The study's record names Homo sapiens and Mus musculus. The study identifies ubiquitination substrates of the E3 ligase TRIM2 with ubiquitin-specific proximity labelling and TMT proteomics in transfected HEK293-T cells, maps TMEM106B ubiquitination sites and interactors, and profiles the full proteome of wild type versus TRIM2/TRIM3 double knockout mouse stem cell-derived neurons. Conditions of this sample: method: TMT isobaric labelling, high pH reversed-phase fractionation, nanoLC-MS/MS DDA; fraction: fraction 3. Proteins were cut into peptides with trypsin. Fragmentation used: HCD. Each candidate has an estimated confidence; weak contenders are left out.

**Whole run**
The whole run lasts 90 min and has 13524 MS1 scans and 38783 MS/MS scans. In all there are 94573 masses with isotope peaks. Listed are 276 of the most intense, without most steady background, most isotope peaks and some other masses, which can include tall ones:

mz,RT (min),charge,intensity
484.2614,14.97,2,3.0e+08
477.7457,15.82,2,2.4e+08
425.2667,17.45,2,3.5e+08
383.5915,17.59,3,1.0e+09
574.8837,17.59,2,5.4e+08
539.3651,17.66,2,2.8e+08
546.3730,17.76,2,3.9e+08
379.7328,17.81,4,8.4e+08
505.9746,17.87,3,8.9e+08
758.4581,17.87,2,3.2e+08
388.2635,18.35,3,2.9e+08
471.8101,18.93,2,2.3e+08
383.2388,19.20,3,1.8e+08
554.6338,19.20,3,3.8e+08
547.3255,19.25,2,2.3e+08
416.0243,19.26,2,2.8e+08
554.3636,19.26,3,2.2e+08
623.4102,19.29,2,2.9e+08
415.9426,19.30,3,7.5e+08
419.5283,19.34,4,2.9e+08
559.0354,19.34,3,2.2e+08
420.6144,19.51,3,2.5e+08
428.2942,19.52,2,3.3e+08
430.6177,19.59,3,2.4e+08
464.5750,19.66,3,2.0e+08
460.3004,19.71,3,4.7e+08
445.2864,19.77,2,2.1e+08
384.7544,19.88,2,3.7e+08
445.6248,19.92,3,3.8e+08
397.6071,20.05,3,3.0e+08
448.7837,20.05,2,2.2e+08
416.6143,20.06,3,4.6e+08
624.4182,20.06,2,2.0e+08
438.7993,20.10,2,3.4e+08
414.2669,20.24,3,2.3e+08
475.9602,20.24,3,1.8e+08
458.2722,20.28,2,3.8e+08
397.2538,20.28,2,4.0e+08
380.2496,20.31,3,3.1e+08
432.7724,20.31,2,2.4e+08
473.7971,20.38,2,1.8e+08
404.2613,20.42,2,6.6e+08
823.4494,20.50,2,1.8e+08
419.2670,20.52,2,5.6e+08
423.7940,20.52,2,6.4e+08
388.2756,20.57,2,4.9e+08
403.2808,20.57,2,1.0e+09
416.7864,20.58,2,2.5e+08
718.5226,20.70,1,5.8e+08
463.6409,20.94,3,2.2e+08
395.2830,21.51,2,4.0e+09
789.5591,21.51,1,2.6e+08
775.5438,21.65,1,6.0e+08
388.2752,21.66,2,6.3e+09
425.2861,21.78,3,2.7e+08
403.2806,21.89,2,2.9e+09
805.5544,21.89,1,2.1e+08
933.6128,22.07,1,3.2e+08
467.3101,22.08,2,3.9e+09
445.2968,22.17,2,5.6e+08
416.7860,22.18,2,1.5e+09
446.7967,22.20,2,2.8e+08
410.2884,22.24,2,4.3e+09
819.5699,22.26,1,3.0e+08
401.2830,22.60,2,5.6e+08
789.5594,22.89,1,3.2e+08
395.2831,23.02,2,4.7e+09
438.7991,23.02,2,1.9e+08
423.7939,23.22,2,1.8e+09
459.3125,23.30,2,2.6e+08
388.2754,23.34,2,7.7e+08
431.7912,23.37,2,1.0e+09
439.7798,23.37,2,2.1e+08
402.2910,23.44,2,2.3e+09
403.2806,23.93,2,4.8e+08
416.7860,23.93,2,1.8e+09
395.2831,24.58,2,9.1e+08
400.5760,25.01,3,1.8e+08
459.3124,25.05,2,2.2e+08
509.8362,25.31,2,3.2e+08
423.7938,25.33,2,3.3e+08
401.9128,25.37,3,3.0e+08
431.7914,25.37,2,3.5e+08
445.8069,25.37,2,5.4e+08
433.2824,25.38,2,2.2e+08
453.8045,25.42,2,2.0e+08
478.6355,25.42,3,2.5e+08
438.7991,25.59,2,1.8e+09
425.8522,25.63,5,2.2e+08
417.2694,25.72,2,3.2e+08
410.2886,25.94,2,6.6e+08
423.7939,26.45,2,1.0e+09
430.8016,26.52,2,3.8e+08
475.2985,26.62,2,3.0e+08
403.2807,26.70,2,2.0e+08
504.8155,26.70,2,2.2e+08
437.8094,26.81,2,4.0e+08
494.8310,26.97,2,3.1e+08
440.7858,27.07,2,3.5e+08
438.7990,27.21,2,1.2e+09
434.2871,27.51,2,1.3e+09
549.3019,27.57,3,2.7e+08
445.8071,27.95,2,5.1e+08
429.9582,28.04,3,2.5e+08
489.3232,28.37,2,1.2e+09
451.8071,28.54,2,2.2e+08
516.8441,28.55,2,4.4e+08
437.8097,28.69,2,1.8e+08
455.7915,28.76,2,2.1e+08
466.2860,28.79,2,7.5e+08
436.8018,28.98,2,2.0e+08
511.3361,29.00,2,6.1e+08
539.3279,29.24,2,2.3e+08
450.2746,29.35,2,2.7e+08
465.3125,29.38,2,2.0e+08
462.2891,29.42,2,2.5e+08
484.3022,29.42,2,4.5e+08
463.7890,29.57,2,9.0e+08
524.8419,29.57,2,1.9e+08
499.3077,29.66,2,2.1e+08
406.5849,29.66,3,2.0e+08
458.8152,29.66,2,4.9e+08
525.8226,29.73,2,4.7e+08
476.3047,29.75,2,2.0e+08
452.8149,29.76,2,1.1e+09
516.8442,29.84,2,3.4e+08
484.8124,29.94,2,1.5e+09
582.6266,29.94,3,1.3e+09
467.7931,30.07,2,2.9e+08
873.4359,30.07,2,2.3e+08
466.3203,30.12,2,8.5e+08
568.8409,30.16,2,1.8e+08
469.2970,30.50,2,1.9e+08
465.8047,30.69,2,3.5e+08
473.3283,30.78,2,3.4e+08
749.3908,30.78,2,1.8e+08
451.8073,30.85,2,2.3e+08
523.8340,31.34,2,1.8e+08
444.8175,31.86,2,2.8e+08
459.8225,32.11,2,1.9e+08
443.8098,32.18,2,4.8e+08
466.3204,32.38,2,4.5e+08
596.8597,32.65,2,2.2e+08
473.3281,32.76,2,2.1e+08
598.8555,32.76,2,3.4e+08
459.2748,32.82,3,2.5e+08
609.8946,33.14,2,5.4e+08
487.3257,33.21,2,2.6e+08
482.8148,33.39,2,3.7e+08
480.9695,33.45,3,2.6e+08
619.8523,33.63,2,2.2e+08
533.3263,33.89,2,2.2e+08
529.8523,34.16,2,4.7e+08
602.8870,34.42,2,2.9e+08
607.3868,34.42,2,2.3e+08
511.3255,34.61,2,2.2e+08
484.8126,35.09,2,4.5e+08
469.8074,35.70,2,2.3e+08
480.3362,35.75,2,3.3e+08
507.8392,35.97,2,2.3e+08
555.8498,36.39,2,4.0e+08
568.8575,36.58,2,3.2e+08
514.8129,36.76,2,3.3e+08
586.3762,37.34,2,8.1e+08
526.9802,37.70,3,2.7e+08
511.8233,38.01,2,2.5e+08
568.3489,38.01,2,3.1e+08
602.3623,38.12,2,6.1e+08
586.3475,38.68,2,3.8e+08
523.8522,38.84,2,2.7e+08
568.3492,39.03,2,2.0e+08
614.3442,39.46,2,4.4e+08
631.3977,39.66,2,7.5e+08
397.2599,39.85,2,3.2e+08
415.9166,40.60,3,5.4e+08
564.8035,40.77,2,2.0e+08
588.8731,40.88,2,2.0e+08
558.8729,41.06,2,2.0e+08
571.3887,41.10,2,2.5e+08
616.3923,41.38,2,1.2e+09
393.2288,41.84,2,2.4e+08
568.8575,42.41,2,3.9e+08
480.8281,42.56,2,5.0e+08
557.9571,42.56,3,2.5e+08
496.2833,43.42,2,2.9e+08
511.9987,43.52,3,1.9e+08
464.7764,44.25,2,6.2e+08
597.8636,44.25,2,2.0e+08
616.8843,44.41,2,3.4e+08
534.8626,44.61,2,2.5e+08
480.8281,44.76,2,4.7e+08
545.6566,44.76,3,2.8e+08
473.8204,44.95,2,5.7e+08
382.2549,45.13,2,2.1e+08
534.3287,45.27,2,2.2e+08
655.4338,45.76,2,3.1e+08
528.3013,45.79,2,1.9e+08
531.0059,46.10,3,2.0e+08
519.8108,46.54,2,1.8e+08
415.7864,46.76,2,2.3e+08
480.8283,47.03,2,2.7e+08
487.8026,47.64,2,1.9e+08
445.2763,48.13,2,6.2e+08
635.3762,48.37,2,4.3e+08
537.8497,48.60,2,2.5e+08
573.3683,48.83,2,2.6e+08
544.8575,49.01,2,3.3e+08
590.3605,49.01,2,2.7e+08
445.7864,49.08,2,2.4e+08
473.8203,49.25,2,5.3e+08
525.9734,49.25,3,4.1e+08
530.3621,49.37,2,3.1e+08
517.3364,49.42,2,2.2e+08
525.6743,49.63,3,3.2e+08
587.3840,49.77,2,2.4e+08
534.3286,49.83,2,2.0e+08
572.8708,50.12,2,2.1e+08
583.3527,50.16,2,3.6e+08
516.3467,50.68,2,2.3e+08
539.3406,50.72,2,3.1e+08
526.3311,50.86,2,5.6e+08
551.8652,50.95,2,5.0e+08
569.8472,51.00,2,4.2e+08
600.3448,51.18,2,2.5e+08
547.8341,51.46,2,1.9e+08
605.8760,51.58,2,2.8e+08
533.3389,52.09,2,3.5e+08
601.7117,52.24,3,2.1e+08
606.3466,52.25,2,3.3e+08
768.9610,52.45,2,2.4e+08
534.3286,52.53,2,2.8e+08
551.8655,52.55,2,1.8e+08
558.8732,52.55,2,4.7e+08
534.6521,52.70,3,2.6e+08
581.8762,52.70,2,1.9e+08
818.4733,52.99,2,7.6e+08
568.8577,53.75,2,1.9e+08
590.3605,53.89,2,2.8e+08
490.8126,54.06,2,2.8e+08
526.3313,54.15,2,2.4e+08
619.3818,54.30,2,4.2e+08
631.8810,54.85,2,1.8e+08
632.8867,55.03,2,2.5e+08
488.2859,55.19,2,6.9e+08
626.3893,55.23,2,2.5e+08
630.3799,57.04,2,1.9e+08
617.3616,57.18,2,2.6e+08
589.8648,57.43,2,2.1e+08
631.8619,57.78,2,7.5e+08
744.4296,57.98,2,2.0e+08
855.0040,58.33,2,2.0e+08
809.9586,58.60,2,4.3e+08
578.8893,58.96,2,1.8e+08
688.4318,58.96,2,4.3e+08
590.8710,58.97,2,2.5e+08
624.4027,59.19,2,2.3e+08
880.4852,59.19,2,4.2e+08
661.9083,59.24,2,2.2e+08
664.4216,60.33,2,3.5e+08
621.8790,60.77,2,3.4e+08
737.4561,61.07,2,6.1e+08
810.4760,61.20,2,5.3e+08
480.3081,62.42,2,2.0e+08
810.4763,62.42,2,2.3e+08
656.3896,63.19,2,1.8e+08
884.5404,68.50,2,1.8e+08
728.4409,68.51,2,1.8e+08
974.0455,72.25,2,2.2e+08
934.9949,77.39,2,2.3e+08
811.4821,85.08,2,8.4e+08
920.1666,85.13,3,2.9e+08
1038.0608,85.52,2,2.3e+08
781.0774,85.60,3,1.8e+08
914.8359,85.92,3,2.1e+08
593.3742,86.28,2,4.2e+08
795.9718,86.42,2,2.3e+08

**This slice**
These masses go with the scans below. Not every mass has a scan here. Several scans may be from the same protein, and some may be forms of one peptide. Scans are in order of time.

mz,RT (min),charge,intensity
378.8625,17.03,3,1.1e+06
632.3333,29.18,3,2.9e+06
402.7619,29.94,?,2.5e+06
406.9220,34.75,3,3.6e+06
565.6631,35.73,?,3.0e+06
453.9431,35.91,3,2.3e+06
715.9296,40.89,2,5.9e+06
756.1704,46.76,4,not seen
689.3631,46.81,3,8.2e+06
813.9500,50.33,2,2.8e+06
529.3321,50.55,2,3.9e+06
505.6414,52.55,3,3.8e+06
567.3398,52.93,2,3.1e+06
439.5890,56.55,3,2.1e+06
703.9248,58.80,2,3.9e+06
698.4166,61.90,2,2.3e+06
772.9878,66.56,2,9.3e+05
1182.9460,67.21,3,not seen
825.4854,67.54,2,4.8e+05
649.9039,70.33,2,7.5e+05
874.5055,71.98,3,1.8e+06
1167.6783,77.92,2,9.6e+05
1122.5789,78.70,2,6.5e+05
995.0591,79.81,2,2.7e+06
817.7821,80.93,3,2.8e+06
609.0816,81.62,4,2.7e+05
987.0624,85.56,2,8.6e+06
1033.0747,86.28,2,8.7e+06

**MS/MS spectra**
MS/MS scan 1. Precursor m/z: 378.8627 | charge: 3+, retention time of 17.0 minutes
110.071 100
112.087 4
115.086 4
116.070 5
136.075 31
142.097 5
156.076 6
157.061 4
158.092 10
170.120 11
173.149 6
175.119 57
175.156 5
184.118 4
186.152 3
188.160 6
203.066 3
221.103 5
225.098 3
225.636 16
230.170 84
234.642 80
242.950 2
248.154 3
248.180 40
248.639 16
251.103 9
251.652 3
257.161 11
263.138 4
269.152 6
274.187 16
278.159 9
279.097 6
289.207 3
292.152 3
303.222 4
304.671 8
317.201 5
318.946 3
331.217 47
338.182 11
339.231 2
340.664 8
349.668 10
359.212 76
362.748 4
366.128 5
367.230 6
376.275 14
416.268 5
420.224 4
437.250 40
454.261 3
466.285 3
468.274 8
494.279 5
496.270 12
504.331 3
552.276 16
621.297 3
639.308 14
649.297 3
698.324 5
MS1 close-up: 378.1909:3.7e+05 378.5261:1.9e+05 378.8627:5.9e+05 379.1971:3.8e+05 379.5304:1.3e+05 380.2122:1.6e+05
Assignments: 175.119: y1 +R; 274.187: y2 +V; 437.250: y3 +Y; 552.276: y4 +D; 639.308: y5 +S; 359.212: b1 +[+229.1629]-E; 496.270: b2 +H; 248.639: b2^2+; 292.152: b3^2+ +S; 698.324: b4 +D; 349.668: b4^2+; 158.092: y1-NH3; 257.161: y2-NH3; 420.224: y3-NH3; 621.297: y5-H2O; 340.664: b4-H2O^2+; 331.217: a1; 468.274: a2; 203.066: internal SD; 225.098: internal HS; 251.103: internal DY-CO; 263.138: internal YV; 279.097: internal DY; 366.128: internal SDY; 110.071: H immonium; 112.087: R-NH3 immonium; 136.075: Y immonium; 230.170: whole tag
Candidate: [+229.1629]-EHSDYVR, 99%

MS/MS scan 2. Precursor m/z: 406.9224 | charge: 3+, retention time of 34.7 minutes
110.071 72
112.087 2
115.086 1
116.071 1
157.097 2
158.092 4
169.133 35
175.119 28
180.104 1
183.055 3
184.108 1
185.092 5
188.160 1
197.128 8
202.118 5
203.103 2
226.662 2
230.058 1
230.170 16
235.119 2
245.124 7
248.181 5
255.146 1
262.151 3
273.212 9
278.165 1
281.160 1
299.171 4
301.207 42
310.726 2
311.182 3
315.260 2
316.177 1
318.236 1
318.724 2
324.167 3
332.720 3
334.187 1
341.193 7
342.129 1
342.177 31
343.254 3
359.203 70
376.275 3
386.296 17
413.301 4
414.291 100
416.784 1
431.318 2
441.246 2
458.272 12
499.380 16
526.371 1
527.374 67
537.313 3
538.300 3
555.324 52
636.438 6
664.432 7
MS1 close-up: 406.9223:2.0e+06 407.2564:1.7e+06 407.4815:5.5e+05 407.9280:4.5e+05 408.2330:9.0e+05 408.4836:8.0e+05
Assignments: 175.119: y1 +R; 262.151: y2 +S; 359.203: y3 +P; 180.104: y3^2+; 458.272: y4 +V; 555.324: y5 +P; 278.165: y5^2+; 301.207: b1 +[+229.1629]-A; 414.291: b2 +L; 527.374: b3 +L; 664.432: b4 +H; 332.720: b4^2+; 158.092: y1-NH3; 245.124: y2-NH3; 341.193: y3-H2O; 342.177: y3-NH3; 441.246: y4-NH3; 537.313: y5-H2O; 538.300: y5-NH3; 273.212: a1; 386.296: a2; 499.380: a3; 636.438: a4; 157.097: internal PS-CO; 169.133: internal PV-CO; 185.092: internal PS; 197.128: internal PV; 235.119: internal HP; 334.187: internal HPV; 110.071: H immonium; 112.087: R-NH3 immonium; 230.170: whole tag
Candidate: [+229.1629]-ALLHPVPSR, 99%

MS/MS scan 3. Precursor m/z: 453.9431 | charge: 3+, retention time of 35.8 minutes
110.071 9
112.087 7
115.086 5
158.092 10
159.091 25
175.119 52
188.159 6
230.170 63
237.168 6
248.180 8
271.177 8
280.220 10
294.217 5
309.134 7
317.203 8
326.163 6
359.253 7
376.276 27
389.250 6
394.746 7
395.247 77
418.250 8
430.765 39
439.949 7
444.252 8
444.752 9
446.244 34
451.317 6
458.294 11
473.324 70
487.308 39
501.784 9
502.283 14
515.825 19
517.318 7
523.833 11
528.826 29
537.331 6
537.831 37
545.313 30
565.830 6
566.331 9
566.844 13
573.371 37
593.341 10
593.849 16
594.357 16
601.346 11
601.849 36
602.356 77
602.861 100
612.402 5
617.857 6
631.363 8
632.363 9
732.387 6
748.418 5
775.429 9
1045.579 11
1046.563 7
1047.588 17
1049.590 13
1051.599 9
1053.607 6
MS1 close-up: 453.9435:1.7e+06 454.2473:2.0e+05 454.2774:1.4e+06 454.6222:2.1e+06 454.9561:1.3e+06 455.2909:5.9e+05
Assignments: 376.276: y1 +K[+229.1629]; 473.324: y2 +P; 237.168: y2^2+; 317.203: b1 +[+229.1629]-S; 446.244: b2 +E; 545.313: b3 +V; 444.252: b5^2+ +WR; 359.253: y1-NH3; 612.402: y3-NH3; 418.250: a2; 517.318: a3; 112.087: R-NH3 immonium; 159.091: W immonium; 230.170: whole tag; 444.752: b5^2+ iso1
Candidate: [+229.1629]-SEVWRPK[+229.1629], 95%

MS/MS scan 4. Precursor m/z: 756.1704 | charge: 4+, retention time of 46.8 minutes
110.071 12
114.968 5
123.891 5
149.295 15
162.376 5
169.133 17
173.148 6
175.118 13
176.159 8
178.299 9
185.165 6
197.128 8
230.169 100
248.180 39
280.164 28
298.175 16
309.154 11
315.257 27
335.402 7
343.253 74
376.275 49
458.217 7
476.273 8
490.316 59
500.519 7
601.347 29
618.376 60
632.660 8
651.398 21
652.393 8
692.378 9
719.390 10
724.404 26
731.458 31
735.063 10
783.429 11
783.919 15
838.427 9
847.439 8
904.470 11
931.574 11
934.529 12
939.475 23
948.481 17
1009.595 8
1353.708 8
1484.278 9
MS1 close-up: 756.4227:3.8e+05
Assignments: 376.275: y1 +K[+229.1629]; 490.316: y2 +N; 618.376: y3 +Q; 731.458: y4 +I; 931.574: y6 +TV; 343.253: b1 +[+229.1629]-I; 651.398: b4 +PPN; 719.390: b11^2+; 904.470: b14^2+ +QQN; 601.347: y3-NH3; 939.475: b15-NH3^2+; 315.257: a1; 169.133: internal PV-CO; 197.128: internal PV; 280.164: internal PVT-H2O; 298.175: internal PVT; 309.154: internal PPN; 110.071: H immonium; 230.169: whole tag
Candidate: [+229.1629]-IPPNPSVHTHQQQNSPVTVIQNK[+229.1629], 99%

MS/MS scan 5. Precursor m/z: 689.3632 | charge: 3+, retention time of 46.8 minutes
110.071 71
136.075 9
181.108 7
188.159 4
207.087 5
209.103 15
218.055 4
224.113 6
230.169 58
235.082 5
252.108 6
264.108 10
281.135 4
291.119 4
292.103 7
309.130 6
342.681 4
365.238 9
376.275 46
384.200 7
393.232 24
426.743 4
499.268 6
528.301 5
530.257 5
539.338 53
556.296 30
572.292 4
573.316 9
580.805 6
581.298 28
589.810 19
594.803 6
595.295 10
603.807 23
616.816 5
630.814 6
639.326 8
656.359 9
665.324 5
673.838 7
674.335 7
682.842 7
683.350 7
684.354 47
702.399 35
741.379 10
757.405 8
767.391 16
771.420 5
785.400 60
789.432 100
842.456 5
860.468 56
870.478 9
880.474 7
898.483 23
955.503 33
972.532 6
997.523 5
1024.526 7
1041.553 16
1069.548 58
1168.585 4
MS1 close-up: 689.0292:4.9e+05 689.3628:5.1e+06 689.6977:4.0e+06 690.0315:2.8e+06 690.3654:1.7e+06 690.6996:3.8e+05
Assignments: 376.275: y1 +K[+229.1629]; 539.338: y2 +Y; 702.399: y3 +Y; 789.432: y4 +S; 860.468: y5 +A; 997.523: y6 +H; 499.268: y6^2+; 1168.585: y8 +GN; 393.232: b1 +[+229.1629]-Y; 556.296: b2 +Y; 684.354: b3 +Q; 785.400: b4 +T; 898.483: b5 +I; 955.503: b6 +G; 1069.548: b7 +N; 603.807: b8^2+ +H; 639.326: b9^2+ +A; 682.842: b10^2+ +S; 771.420: y4-H2O; 842.456: y5-H2O; 767.391: b4-H2O; 880.474: b5-H2O; 594.803: b8-H2O^2+; 595.295: b8-NH3^2+; 630.814: b9-NH3^2+; 673.838: b10-H2O^2+; 365.238: a1; 528.301: a2; 656.359: a3; 757.405: a4; 1041.553: a7; 181.108: internal HA-CO; 209.103: internal HA; 224.113: internal NH-CO; 252.108: internal NH; 309.130: internal GNH; 110.071: H immonium; 136.075: Y immonium; 230.169: whole tag; 674.335: b10-H2O^2+ iso1; 683.350: b10^2+ iso1
Candidate: [+229.1629]-YYQTIGNHASYYK[+229.1629], 99%

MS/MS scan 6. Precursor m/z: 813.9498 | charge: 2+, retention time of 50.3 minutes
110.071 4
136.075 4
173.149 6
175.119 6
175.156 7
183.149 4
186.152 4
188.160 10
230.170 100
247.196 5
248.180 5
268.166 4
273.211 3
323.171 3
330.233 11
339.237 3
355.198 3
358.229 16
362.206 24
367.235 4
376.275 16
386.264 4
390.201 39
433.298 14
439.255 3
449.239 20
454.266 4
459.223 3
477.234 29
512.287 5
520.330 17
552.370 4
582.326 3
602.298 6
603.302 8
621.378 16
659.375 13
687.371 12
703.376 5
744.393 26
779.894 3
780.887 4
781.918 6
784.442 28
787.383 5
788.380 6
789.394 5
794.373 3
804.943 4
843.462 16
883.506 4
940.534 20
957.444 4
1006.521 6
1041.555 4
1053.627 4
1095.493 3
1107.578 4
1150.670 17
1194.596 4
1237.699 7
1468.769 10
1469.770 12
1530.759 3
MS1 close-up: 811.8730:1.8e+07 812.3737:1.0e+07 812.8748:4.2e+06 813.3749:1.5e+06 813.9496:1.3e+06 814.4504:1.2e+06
Assignments: 376.275: y1 +K[+229.1629]; 433.298: y2 +G; 520.330: y3 +S; 621.378: y4 +T; 784.442: y5 +Y; 883.506: y6 +V; 940.534: y7 +G; 1150.670: y9 +PI; 1237.699: y10 +S; 390.201: b1 +[+229.1629]-C[+57.0215]; 477.234: b2 +S; 687.371: b4 +PI; 744.393: b5 +G; 843.462: b6 +V; 1006.521: b7 +Y; 1107.578: b8 +T; 1194.596: b9 +S; 459.223: b2-H2O; 362.206: a1; 449.239: a2; 659.375: a4; 804.943: parent-H2O^2+; 268.166: internal PIG; 355.198: internal SPIG; 367.235: internal PIGV; 136.075: Y immonium; 230.170: whole tag
Candidate: [+229.1629]-C[+57.0215]SPIGVYTSGK[+229.1629], 99%

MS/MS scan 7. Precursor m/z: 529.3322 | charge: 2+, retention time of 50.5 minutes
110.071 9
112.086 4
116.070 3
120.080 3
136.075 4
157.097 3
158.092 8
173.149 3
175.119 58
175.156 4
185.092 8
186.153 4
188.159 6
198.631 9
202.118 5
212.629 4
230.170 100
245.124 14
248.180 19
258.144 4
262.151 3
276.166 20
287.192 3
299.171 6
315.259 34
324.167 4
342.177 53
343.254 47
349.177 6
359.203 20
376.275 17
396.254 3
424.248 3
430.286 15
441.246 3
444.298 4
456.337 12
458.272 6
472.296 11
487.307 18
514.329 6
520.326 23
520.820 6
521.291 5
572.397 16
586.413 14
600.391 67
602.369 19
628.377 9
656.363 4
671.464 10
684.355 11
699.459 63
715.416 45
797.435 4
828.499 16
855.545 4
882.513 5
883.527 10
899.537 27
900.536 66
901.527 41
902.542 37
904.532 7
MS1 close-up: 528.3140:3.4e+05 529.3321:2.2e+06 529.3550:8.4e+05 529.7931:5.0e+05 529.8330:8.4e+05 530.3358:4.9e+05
Assignments: 175.119: y1 +R; 262.151: y2 +S; 359.203: y3 +P; 458.272: y4 +V; 628.377: y6 +GL; 343.254: b1 +[+229.1629]-I; 430.286: b2 +S; 487.307: b3 +G; 600.391: b4 +L; 699.459: b5 +V; 158.092: y1-NH3; 245.124: y2-NH3; 342.177: y3-NH3; 441.246: y4-NH3; 315.259: a1; 572.397: a4; 671.464: a5; 520.326: parent-H2O^2+; 520.820: parent-NH3^2+; 157.097: internal PS-CO; 185.092: internal PS; 258.144: internal SGL; 112.086: R-NH3 immonium; 230.170: whole tag
Candidate: [+229.1629]-ISGLVPSR, 99%

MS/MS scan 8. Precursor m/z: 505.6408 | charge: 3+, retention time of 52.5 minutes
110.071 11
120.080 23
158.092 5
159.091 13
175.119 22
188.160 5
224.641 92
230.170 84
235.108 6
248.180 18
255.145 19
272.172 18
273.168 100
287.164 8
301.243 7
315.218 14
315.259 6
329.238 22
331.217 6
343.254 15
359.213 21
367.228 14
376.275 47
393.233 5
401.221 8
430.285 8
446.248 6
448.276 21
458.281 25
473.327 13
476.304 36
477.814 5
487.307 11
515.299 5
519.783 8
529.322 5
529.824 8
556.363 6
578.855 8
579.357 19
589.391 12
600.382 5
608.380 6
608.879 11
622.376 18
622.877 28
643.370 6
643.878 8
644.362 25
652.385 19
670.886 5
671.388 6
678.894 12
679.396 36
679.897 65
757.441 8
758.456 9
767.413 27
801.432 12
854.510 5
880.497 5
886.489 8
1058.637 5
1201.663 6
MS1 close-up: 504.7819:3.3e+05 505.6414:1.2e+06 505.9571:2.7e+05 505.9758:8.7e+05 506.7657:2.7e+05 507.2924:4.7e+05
Assignments: 175.119: y1 +R; 272.172: y2 +P; 315.218: y3^2+ +K[+229.1629]; 529.322: y6^2+ +WLE; 578.855: y7^2+ +V; 359.213: b1 +[+229.1629]-E; 458.281: b2 +V; 644.362: b3 +W; 757.441: b4 +L; 886.489: b5 +E; 622.376: b6^2+ +K[+229.1629]; 158.092: y1-NH3; 255.145: y2-NH3; 331.217: a1; 430.285: a2; 159.091: W immonium; 230.170: whole tag
Candidate: [+229.1629]-EVWLEK[+229.1629]PR, 99%

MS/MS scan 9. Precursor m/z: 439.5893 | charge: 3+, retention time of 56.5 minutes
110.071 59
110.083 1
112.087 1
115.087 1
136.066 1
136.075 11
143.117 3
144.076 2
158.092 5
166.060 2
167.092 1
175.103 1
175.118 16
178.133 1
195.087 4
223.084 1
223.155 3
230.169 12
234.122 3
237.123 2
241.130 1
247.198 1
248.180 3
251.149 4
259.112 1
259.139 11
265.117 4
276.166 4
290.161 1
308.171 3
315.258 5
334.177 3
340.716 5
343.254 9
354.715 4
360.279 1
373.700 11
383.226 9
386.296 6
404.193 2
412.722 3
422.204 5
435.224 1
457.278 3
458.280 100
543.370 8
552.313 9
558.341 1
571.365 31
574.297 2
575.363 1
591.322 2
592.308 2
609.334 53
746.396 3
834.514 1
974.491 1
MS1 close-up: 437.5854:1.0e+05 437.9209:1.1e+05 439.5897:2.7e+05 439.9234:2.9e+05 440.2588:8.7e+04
Assignments: 175.118: y1 +R; 276.166: y2 +T; 552.313: y4 +LY; 609.334: y5 +G; 746.396: y6 +H; 373.700: y6^2+; 343.254: b1 +[+229.1629]-L; 458.280: b2 +D; 571.365: b3 +L; 354.715: b4^2+ +H; 383.226: b5^2+ +G; 158.092: y1-NH3; 259.139: y2-NH3; 422.204: y3-NH3; 591.322: y5-H2O; 592.308: y5-NH3; 315.258: a1; 543.370: a3; 167.092: internal HG-CO; 195.087: internal HG; 223.155: internal LH-CO; 237.123: internal YT-CO; 251.149: internal LH; 265.117: internal YT; 308.171: internal LHG; 334.177: internal GLY; 435.224: internal GLYT; 110.071: H immonium; 112.087: R-NH3 immonium; 136.075: Y immonium; 230.169: whole tag
Candidate: [+229.1629]-LDLHGLYTR, 99%

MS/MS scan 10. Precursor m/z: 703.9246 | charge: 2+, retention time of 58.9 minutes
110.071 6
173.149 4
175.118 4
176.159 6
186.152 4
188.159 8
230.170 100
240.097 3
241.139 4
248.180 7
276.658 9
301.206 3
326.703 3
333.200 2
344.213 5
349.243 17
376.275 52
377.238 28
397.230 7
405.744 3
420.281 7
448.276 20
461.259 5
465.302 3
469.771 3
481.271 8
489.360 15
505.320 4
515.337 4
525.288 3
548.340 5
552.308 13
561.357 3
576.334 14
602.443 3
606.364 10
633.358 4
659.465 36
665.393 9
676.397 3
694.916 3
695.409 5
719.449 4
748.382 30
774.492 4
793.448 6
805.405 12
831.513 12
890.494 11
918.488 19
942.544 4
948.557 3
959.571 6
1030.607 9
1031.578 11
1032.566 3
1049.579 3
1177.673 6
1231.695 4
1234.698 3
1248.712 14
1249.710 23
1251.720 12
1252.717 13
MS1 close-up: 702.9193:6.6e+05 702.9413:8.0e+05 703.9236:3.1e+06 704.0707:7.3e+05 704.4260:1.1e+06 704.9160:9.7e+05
Assignments: 376.275: y1 +K[+229.1629]; 489.360: y2 +I; 602.443: y3 +L; 659.465: y4 +G; 774.492: y5 +D; 831.513: y6 +G; 959.571: y7 +Q; 1030.607: y8 +A; 377.238: b1 +[+229.1629]-F; 448.276: b2 +A; 576.334: b3 +Q; 633.358: b4 +G; 748.382: b5 +D; 805.405: b6 +G; 918.488: b7 +L; 1031.578: b8 +I; 942.544: y7-NH3; 349.243: a1; 420.281: a2; 548.340: a3; 890.494: a7; 694.916: parent-H2O^2+; 695.409: parent-NH3^2+; 230.170: whole tag
Candidate: [+229.1629]-FAQGDGLIK[+229.1629], 99%

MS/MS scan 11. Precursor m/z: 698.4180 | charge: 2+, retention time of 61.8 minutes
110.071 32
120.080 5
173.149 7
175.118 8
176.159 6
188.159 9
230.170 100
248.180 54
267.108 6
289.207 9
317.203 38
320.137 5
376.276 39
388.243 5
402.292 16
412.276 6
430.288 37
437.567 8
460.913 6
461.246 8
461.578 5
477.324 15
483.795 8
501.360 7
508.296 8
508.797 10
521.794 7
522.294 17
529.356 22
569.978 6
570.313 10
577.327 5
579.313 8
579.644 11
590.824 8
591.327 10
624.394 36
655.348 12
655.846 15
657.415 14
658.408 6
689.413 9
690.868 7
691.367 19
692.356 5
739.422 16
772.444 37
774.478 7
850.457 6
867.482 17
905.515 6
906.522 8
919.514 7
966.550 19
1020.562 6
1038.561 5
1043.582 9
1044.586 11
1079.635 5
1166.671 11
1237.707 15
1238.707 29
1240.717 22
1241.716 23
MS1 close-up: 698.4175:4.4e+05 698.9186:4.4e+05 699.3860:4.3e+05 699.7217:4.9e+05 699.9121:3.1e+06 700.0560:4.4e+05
Assignments: 376.276: y1 +K[+229.1629]; 477.324: y2 +T; 624.394: y3 +F; 739.422: y4 +D; 867.482: y5 +Q; 966.550: y6 +V; 1079.635: y7 +I; 317.203: b1 +[+229.1629]-S; 430.288: b2 +I; 529.356: b3 +V; 657.415: b4 +Q; 772.444: b5 +D; 919.514: b6 +F; 1020.562: b7 +T; 850.457: y5-NH3; 412.276: b2-H2O; 289.207: a1; 402.292: a2; 501.360: a3; 689.413: parent-H2O^2+; 120.080: F immonium; 230.170: whole tag
Candidate: [+229.1629]-SIVQDFTK[+229.1629], 99%

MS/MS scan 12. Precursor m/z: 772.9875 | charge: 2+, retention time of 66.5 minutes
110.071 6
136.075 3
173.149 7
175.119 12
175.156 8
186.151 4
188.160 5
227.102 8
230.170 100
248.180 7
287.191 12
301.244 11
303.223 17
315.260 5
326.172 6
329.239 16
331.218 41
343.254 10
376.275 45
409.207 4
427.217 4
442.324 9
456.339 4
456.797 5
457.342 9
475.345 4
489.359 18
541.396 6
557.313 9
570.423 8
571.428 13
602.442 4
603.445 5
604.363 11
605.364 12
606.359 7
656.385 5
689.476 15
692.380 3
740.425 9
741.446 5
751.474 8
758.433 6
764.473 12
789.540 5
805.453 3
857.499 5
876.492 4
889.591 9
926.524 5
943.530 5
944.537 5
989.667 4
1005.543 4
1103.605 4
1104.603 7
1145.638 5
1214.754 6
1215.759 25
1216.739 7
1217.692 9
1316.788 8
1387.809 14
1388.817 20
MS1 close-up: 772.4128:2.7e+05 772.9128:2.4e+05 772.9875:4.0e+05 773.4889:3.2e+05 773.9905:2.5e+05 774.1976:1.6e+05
Assignments: 376.275: y1 +K[+229.1629]; 489.359: y2 +I; 602.442: y3 +I; 689.476: y4 +S; 889.591: y6 +TV; 1214.754: y9 +PEV; 331.218: b1 +[+229.1629]-T; 557.313: b3 +PE; 656.385: b4 +V; 943.530: b7 +TVS; 303.223: a1; 764.473: parent-NH3^2+; 326.172: internal PEV; 427.217: internal PEVT; 230.170: whole tag; 944.537: b7 iso1
Candidate: [+229.1629]-TPEVTVSIIK[+229.1629], 99%

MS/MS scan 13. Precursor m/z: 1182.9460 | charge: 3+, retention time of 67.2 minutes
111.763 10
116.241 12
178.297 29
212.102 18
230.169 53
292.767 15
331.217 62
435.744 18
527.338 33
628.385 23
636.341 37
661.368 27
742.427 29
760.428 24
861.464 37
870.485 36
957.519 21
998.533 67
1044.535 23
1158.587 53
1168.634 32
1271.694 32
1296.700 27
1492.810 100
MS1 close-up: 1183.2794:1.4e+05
Assignments: 661.368: y6; 760.428: y7 +V; 861.464: y8 +T; 998.533: y9 +H; 1168.634: y11 +GI; 1296.700: y12 +Q; 1492.810: y14 +PV; 331.217: b1 +[+229.1629]-T; 527.338: b3 +PV; 628.385: b4 +T; 742.427: b5 +N; 870.485: b6 +Q; 957.519: b7 +S; 1044.535: b8 +S; 1158.587: b9 +N; 1271.694: b10 +L; 230.169: whole tag
Candidate: [+229.1629]-TPVTNQSSNLTATQM[+15.9949]SFPVQGIHTVAQTVSR isolated at M+1, 98%

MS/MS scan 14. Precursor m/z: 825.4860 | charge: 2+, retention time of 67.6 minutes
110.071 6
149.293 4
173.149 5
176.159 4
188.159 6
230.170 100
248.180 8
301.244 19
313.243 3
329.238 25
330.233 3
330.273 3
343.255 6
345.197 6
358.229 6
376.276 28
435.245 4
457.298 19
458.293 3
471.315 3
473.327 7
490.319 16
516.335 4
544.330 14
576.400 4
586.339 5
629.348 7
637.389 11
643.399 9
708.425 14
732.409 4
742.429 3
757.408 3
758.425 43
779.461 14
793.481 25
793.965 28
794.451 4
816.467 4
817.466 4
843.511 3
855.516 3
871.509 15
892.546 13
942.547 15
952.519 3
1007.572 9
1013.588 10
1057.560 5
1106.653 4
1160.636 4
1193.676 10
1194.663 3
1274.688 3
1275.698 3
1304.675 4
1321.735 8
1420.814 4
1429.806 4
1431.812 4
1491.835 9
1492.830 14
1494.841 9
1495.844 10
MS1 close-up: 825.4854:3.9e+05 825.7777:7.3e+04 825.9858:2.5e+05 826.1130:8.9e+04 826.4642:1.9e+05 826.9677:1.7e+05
Assignments: 376.276: y1 +K[+229.1629]; 490.319: y2 +N; 637.389: y3 +F; 708.425: y4 +A; 779.461: y5 +A; 892.546: y6 +I; 1007.572: y7 +D; 1193.676: y9 +SV; 1321.735: y10 +Q; 329.238: b1 +[+229.1629]-V; 457.298: b2 +Q; 544.330: b3 +S; 643.399: b4 +V; 758.425: b5 +D; 871.509: b6 +I; 942.547: b7 +A; 1013.588: b8 +A; 1274.688: b10 +FN; 301.244: a1; 516.335: a3; 843.511: a6; 230.170: whole tag; 1275.698: b10 iso1
Candidate: [+229.1629]-VQSVDIAAFNK[+229.1629], 99%

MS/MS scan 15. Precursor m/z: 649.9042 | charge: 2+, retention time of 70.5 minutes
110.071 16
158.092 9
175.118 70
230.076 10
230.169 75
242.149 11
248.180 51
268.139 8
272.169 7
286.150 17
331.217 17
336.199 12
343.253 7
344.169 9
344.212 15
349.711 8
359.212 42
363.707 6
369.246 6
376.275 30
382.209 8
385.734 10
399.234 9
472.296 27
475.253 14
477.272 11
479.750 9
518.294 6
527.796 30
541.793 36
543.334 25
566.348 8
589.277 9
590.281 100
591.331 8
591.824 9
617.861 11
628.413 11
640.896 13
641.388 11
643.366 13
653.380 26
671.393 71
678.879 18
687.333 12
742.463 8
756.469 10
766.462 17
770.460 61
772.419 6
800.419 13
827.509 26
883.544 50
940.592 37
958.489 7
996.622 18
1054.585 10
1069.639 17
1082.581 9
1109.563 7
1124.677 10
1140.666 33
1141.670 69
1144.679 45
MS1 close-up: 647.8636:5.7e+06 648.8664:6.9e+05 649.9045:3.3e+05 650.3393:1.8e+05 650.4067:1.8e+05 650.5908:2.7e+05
Assignments: 175.118: y1 +R; 628.413: y5; 756.469: y6 +Q; 827.509: y7 +A; 940.592: y8 +L; 359.212: b1 +[+229.1629]-E; 472.296: b2 +L; 543.334: b3 +A; 671.393: b4 +Q; 770.460: b5 +V; 883.544: b6 +L; 996.622: b7 +L; 1124.677: b8 +Q; 158.092: y1-NH3; 286.150: y2-NH3; 399.234: y3-NH3; 653.380: b4-H2O; 331.217: a1; 742.463: a5; 640.896: parent-H2O^2+; 641.388: parent-NH3^2+; 242.149: internal LQ; 230.169: whole tag
Candidate: [+229.1629]-ELAQVLLQR, 99%

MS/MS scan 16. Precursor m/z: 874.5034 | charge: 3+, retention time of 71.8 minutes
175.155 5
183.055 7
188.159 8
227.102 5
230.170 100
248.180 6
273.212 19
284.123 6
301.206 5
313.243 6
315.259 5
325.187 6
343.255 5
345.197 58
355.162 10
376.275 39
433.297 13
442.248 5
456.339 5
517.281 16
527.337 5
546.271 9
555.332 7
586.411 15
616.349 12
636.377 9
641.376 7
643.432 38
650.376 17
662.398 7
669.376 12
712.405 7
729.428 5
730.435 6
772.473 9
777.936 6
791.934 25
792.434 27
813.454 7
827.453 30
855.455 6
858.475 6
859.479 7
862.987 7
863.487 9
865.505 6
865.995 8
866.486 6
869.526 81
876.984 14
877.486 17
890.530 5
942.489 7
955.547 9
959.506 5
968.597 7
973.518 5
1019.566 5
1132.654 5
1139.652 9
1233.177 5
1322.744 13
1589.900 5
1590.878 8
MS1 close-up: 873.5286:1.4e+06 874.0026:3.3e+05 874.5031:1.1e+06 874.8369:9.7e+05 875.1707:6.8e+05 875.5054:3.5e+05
Assignments: 376.275: y1 +K[+229.1629]; 586.411: y3 +PL; 643.432: y4 +G; 772.473: y5 +E; 869.526: y6 +P; 968.597: y7 +V; 1322.744: y11; 345.197: b1 +[+229.1629]-D; 442.248: b2 +P; 555.332: b3 +L; 669.376: b4 +N; 855.455: b5 +W; 942.489: b6 +S; 650.376: b7^2+ +K[+229.1629]; 791.934: b10^2+ +PGE; 827.453: b11^2+ +A; 876.984: b12^2+ +V; 641.376: b7-H2O^2+; 527.337: a3; 227.102: internal PE; 284.123: internal PGE; 325.187: internal PLN; 355.162: internal PGEA; 230.170: whole tag; 792.434: b10^2+ iso1; 877.486: b12^2+ iso1
Candidate: [+229.1629]-DPLNWSK[+229.1629]PGEAVPEGPLK[+229.1629], 99%
Apparently also in the isolation window: [+229.1629]-ASEVLENLTQGK[+229.1629]/2 at m/z 874.00, with 433.297: y2; 517.281: b3; 616.349: b4; 662.398: y4; 729.428: b5; 858.475: b6

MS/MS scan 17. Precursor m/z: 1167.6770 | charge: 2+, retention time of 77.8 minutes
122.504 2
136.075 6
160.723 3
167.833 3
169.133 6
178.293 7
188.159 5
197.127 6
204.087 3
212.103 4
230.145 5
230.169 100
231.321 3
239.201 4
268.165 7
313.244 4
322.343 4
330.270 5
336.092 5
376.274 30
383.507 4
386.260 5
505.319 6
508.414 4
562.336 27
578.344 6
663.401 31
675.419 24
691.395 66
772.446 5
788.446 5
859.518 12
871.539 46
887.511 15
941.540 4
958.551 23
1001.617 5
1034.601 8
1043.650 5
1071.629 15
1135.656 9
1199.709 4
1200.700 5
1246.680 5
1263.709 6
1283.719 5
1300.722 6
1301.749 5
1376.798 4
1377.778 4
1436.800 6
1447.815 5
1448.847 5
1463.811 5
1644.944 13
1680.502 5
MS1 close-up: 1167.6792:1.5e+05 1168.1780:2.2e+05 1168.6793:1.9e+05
Assignments: 376.274: y1 +K[+229.1629]; 505.319: y2 +E; 562.336: y3 +G; 675.419: y4 +L; 871.539: y6 +PV; 1034.601: y7 +Y; 1135.656: y8 +T; 1263.709: y9 +Q; 1376.798: y10 +I; 1447.815: y11 +A; 691.395: b4; 788.446: b5 +P; 887.511: b6 +V; 958.551: b7 +A; 1071.629: b8 +I; 1199.709: b9 +Q; 1300.722: b10 +T; 1463.811: b11 +Y; 1246.680: y9-NH3; 1283.719: b10-NH3; 663.401: a4; 859.518: a6; 169.133: internal PV-CO; 197.127: internal PV; 268.165: internal PVA; 578.344: internal GYK[+229.1629]; 136.075: Y immonium; 230.169: whole tag
Candidate: [+42.0106]-AGYK[+229.1629]PVAIQTYPVLGEK[+229.1629], 99%

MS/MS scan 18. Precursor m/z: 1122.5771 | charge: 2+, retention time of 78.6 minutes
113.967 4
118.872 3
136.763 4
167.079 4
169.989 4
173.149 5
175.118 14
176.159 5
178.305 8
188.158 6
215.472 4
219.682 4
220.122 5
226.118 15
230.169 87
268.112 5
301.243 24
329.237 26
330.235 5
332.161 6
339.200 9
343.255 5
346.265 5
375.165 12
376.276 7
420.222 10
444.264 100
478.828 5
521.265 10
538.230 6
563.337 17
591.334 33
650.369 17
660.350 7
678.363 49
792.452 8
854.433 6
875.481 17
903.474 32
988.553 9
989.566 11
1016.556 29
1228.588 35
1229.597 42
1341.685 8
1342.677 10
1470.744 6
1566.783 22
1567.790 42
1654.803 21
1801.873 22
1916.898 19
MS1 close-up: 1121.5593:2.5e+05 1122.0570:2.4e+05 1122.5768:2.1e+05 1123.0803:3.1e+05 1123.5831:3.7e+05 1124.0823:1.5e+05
Assignments: 175.118: y1 +R; 420.222: y4 +ASS; 521.265: y5 +T; 854.433: y8 +YAV; 1228.588: y11 +PYN; 1341.685: y12 +L; 1566.783: y14 +PQ; 329.237: b1 +[+229.1629]-V; 444.264: b2 +D; 591.334: b3 +F; 678.363: b4 +S; 903.474: b6 +PQ; 1016.556: b7 +L; 660.350: b4-H2O; 301.243: a1; 563.337: a3; 650.369: a4; 875.481: a6; 226.118: internal PQ; 332.161: internal FSP; 339.200: internal PQL; 375.165: internal PYN; 538.230: internal PYNY; 230.169: whole tag; 1229.597: y11 iso1; 1342.677: y12 iso1
Candidate: [+229.1629]-VDFSPQLPYNYAVTASSR, 99%

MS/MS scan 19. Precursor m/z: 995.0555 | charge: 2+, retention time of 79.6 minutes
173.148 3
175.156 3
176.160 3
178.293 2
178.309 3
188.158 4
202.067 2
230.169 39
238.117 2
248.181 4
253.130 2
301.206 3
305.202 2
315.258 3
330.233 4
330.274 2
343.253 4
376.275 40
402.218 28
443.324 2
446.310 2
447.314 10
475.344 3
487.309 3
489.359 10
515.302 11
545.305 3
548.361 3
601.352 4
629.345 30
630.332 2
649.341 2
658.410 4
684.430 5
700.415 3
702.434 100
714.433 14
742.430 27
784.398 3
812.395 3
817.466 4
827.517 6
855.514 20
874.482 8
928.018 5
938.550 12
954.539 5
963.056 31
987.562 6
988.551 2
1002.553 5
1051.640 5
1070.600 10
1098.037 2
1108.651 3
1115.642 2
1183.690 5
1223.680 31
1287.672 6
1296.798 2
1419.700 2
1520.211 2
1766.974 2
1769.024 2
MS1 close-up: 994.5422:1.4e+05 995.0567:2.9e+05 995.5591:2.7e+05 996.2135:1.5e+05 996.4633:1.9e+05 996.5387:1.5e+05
Assignments: 376.275: y1 +K[+229.1629]; 447.314: y2 +A; 548.361: y3 +T; 702.434: y5 +PG; 817.466: y6 +D; 874.482: y7 +G; 987.562: y8 +L; 402.218: b2 +[+229.1629]-GD; 515.302: b3 +I; 629.345: b4 +N; 742.430: b5 +L; 855.514: b6 +L; 1002.553: b7 +M[+15.9949]; 1115.642: b8 +L; 1287.672: b10 +GD; 684.430: y5-H2O; 1070.600: y9-CH4SO; 1183.690: y10-CH4SO; 938.550: b7-CH4SO; 1051.640: b8-CH4SO; 1108.651: b9-CH4SO; 1223.680: b10-CH4SO; 487.309: a3; 601.352: a4; 714.433: a5; 827.517: a6; 963.056: parent-CH4SO^2+; 230.169: whole tag
Candidate: [+229.1629]-GDINLLM[+15.9949]LGDPGTAK[+229.1629], 99%

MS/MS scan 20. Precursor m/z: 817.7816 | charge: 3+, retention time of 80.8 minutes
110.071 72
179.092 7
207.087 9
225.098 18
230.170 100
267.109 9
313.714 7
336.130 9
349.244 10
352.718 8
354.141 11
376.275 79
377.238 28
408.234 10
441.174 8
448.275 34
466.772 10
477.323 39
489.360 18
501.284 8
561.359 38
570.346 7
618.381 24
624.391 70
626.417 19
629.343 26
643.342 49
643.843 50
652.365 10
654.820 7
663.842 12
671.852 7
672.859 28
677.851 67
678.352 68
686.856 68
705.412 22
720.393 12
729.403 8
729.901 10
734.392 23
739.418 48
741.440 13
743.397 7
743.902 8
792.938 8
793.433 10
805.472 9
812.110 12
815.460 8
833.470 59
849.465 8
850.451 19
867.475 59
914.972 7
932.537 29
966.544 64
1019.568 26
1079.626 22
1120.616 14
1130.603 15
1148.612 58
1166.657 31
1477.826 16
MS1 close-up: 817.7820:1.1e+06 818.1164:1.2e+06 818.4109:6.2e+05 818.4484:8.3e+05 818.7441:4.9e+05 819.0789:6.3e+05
Against scan 11, the neutral mass is about 1055.50 Da heavier. The peaks in common include scan 11's y1, y2, y3, y4, y5, y6 and y7.
Assignments: 376.275: y1 +K[+229.1629]; 477.323: y2 +T; 624.391: y3 +F; 739.418: y4 +D; 867.475: y5 +Q; 966.544: y6 +V; 1079.626: y7 +I; 1166.657: y8 +S; 652.365: y9^2+ +H; 377.238: b1 +[+229.1629]-F; 448.275: b2 +A; 561.359: b3 +I; 618.381: b4 +G; 705.412: b5 +S; 833.470: b6 +Q; 932.537: b7 +V; 1019.568: b8 +S; 1148.612: b9 +E; 643.342: b10^2+ +H; 686.856: b11^2+ +S; 743.397: b12^2+ +I; 792.938: b13^2+ +V; 849.465: y5-H2O; 850.451: y5-NH3; 815.460: b6-H2O; 1130.603: b9-H2O; 677.851: b11-H2O^2+; 734.392: b12-H2O^2+; 349.244: a1; 805.472: a6; 1120.616: a9; 812.110: parent-NH3^3+; 207.087: internal HS-H2O; 225.098: internal HS; 267.109: internal EH; 336.130: internal SEH-H2O; 354.141: internal SEH; 441.174: internal SEHS; 110.071: H immonium; 230.170: whole tag; 643.843: b10^2+ iso1; 678.352: b11-H2O^2+ iso1; 743.902: b12^2+ iso1; 793.433: b13^2+ iso1
Candidate: [+229.1629]-FAIGSQVSEHSIVQDFTK[+229.1629], 99%

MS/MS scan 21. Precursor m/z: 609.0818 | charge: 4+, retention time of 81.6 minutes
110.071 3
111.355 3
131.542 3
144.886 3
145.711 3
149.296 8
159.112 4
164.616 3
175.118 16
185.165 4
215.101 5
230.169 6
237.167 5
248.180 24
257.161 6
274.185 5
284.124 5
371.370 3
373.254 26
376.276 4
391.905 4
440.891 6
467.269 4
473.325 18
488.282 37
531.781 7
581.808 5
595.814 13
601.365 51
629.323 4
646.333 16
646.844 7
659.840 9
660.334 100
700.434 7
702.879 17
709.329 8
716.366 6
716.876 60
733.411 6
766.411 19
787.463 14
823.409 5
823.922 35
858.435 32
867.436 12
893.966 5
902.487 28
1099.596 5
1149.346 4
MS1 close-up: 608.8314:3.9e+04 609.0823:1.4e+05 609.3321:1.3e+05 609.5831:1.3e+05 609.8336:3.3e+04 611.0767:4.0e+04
Assignments: none made
Candidate: no peptide assigned

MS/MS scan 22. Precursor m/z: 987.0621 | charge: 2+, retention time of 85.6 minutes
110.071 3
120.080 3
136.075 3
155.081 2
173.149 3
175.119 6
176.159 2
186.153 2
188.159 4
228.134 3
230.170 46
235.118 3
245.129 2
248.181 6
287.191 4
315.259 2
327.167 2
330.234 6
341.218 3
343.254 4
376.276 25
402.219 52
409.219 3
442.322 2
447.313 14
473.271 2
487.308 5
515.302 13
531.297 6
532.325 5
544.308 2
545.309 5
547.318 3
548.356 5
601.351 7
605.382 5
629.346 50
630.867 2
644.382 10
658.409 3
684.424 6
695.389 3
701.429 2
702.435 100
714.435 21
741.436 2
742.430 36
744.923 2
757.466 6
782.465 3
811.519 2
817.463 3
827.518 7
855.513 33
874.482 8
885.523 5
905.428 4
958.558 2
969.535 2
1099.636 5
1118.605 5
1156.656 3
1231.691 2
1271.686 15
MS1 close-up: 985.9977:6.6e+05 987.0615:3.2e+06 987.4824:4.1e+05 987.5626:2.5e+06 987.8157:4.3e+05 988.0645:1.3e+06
Compared with scan 19, this peptide measures about 15.99 Da lighter. Shared peaks include that scan's b5, b6, y1, y2, y3, y5, y6 and y7. Moved by the same mass: that scan's b8 to 1099.636, b10 to 1271.686.
Assignments: 376.276: y1 +K[+229.1629]; 447.313: y2 +A; 548.356: y3 +T; 605.382: y4 +G; 702.435: y5 +P; 817.463: y6 +D; 874.482: y7 +G; 1118.605: y9 +ML; 1231.691: y10 +L; 287.191: b1 +[+229.1629]-G; 402.219: b2 +D; 515.302: b3 +I; 629.346: b4 +N; 742.430: b5 +L; 855.513: b6 +L; 1099.636: b8 +ML; 1156.656: b9 +G; 1271.686: b10 +D; 684.424: y5-H2O; 969.535: b7-NH3; 487.308: a3; 601.351: a4; 714.435: a5; 827.518: a6; 155.081: internal PG; 228.134: internal IN; 245.129: internal LM; 327.167: internal PGTA; 341.218: internal INL; 230.170: whole tag
Candidate: [+229.1629]-GDINLLMLGDPGTAK[+229.1629], 99%

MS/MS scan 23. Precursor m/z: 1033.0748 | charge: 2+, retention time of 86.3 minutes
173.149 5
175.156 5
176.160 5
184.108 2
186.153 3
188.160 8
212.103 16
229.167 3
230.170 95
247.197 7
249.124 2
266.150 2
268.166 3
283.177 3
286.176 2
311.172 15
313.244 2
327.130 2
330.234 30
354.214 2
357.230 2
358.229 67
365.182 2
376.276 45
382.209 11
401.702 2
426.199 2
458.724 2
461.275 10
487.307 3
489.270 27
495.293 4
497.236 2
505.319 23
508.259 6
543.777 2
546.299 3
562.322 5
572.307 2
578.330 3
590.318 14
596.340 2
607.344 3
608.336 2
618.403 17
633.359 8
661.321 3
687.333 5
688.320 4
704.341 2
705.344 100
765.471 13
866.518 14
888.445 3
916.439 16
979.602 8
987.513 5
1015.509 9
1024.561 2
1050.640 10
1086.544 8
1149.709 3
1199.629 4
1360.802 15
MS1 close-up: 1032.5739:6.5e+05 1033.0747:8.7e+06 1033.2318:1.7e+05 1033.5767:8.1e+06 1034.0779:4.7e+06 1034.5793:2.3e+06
Assignments: 376.276: y1 +K[+229.1629]; 505.319: y2 +E; 618.403: y3 +L; 765.471: y4 +F; 866.518: y5 +T; 979.602: y6 +L; 1050.640: y7 +A; 1149.709: y8 +V; 1360.802: y10 +PN; 358.229: b1 +[+229.1629]-Q; 489.270: b2 +M; 590.318: b3 +T; 705.344: b4 +D; 916.439: b6 +PN; 1015.509: b7 +V; 1086.544: b8 +A; 1199.629: b9 +L; 487.307: y2-H2O; 572.307: b3-H2O; 687.333: b4-H2O; 688.320: b4-NH3; 330.234: a1; 461.275: a2; 562.322: a3; 888.445: a6; 987.513: a7; 1024.561: parent-NH3^2+; 184.108: internal PN-CO; 212.103: internal PN; 249.124: internal TF; 268.166: internal ALT-H2O; 286.176: internal ALT; 311.172: internal PNV; 327.130: internal DPN; 382.209: internal PNVA; 426.199: internal DPNV; 495.293: internal PNVAL; 596.340: internal PNVALT; 230.170: whole tag
Candidate: [+229.1629]-QMTDPNVALTFLEK[+229.1629], 99%

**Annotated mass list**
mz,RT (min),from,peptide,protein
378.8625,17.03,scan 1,[+229.1629]-EHSDYVR,Utp15
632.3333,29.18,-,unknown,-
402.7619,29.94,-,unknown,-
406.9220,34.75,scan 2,[+229.1629]-ALLHPVPSR,Elp5
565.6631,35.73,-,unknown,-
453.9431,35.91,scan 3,[+229.1629]-SEVWRPK[+229.1629],Mmaa
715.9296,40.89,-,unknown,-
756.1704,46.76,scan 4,[+229.1629]-IPPNPSVHTHQQQNSPVTVIQNK[+229.1629],Arid2
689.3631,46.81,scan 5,[+229.1629]-YYQTIGNHASYYK[+229.1629],Psmd13
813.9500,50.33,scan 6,[+229.1629]-C[+57.0215]SPIGVYTSGK[+229.1629],Mcm5
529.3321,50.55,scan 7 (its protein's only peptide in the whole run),[+229.1629]-ISGLVPSR,Tmem107 (rests on one peptide)
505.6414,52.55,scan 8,[+229.1629]-EVWLEK[+229.1629]PR,Eef1d
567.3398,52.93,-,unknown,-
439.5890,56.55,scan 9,[+229.1629]-LDLHGLYTR,Arid2
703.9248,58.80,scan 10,[+229.1629]-FAQGDGLIK[+229.1629],Psmd13
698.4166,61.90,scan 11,[+229.1629]-SIVQDFTK[+229.1629],Mcm5
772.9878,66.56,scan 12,[+229.1629]-TPEVTVSIIK[+229.1629],Utp15
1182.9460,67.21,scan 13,[+229.1629]-TPVTNQSSNLTATQM[+15.9949]SFPVQGIHTVAQTVSR isolated at M+1,Arid2
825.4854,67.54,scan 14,[+229.1629]-VQSVDIAAFNK[+229.1629],Eef1d
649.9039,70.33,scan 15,[+229.1629]-ELAQVLLQR,Mmaa
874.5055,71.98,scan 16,[+229.1629]-DPLNWSK[+229.1629]PGEAVPEGPLK[+229.1629],Elp5
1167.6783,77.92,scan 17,[+42.0106]-AGYK[+229.1629]PVAIQTYPVLGEK[+229.1629],Utp15
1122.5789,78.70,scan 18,[+229.1629]-VDFSPQLPYNYAVTASSR,Utp15
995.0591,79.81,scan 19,[+229.1629]-GDINLLM[+15.9949]LGDPGTAK[+229.1629],Mcm5
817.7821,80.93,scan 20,[+229.1629]-FAIGSQVSEHSIVQDFTK[+229.1629],Mcm5
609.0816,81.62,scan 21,unknown,-
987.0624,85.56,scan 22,[+229.1629]-GDINLLMLGDPGTAK[+229.1629],Mcm5
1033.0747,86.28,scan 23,[+229.1629]-QMTDPNVALTFLEK[+229.1629],Psmd13

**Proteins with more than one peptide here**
- Scans 1, 12, 17 and 18: 4 peptides of U3 small nucleolar RNA-associated protein 15 homolog (Utp15, Q8C7V3). These scans cover residues 2-18, 44-61, 162-168 and 389-398 of its 528 residues.
- Scans 2 and 16: 2 peptides of Elongator complex protein 5 (Elp5, Q99L85). These scans cover residues 72-89 and 266-274 of its 300 residues.
- Scans 3 and 15: 2 peptides of Methylmalonic aciduria type A homolog, mitochondrial (Mmaa, Q8C7H1). These scans cover residues 114-122 and 314-320 of its 415 residues.
- Scans 4, 9 and 13: 3 peptides of AT-rich interactive domain-containing protein 2 (Arid2, E9Q7E2). These scans cover residues 45-53 and 653-706 of its 1828 residues.
- Scans 5, 10 and 23: 3 peptides of 26S proteasome non-ATPase regulatory subunit 13 (Psmd13, Q9WVJ2). These scans cover residues 50-58, 86-99 and 162-174 of its 376 residues.
- Scans 6, 11, 19, 20 and 22: 4 peptides of DNA replication licensing factor MCM5 (Mcm5, P49718). These scans cover residues 373-387, 397-407 and 683-700 of its 734 residues.
- Scans 8 and 14: 2 peptides of Elongation factor 1-delta (Eef1d, A0A0R4J1E2). These scans cover residues 244-251 and 649-659 of its 660 residues.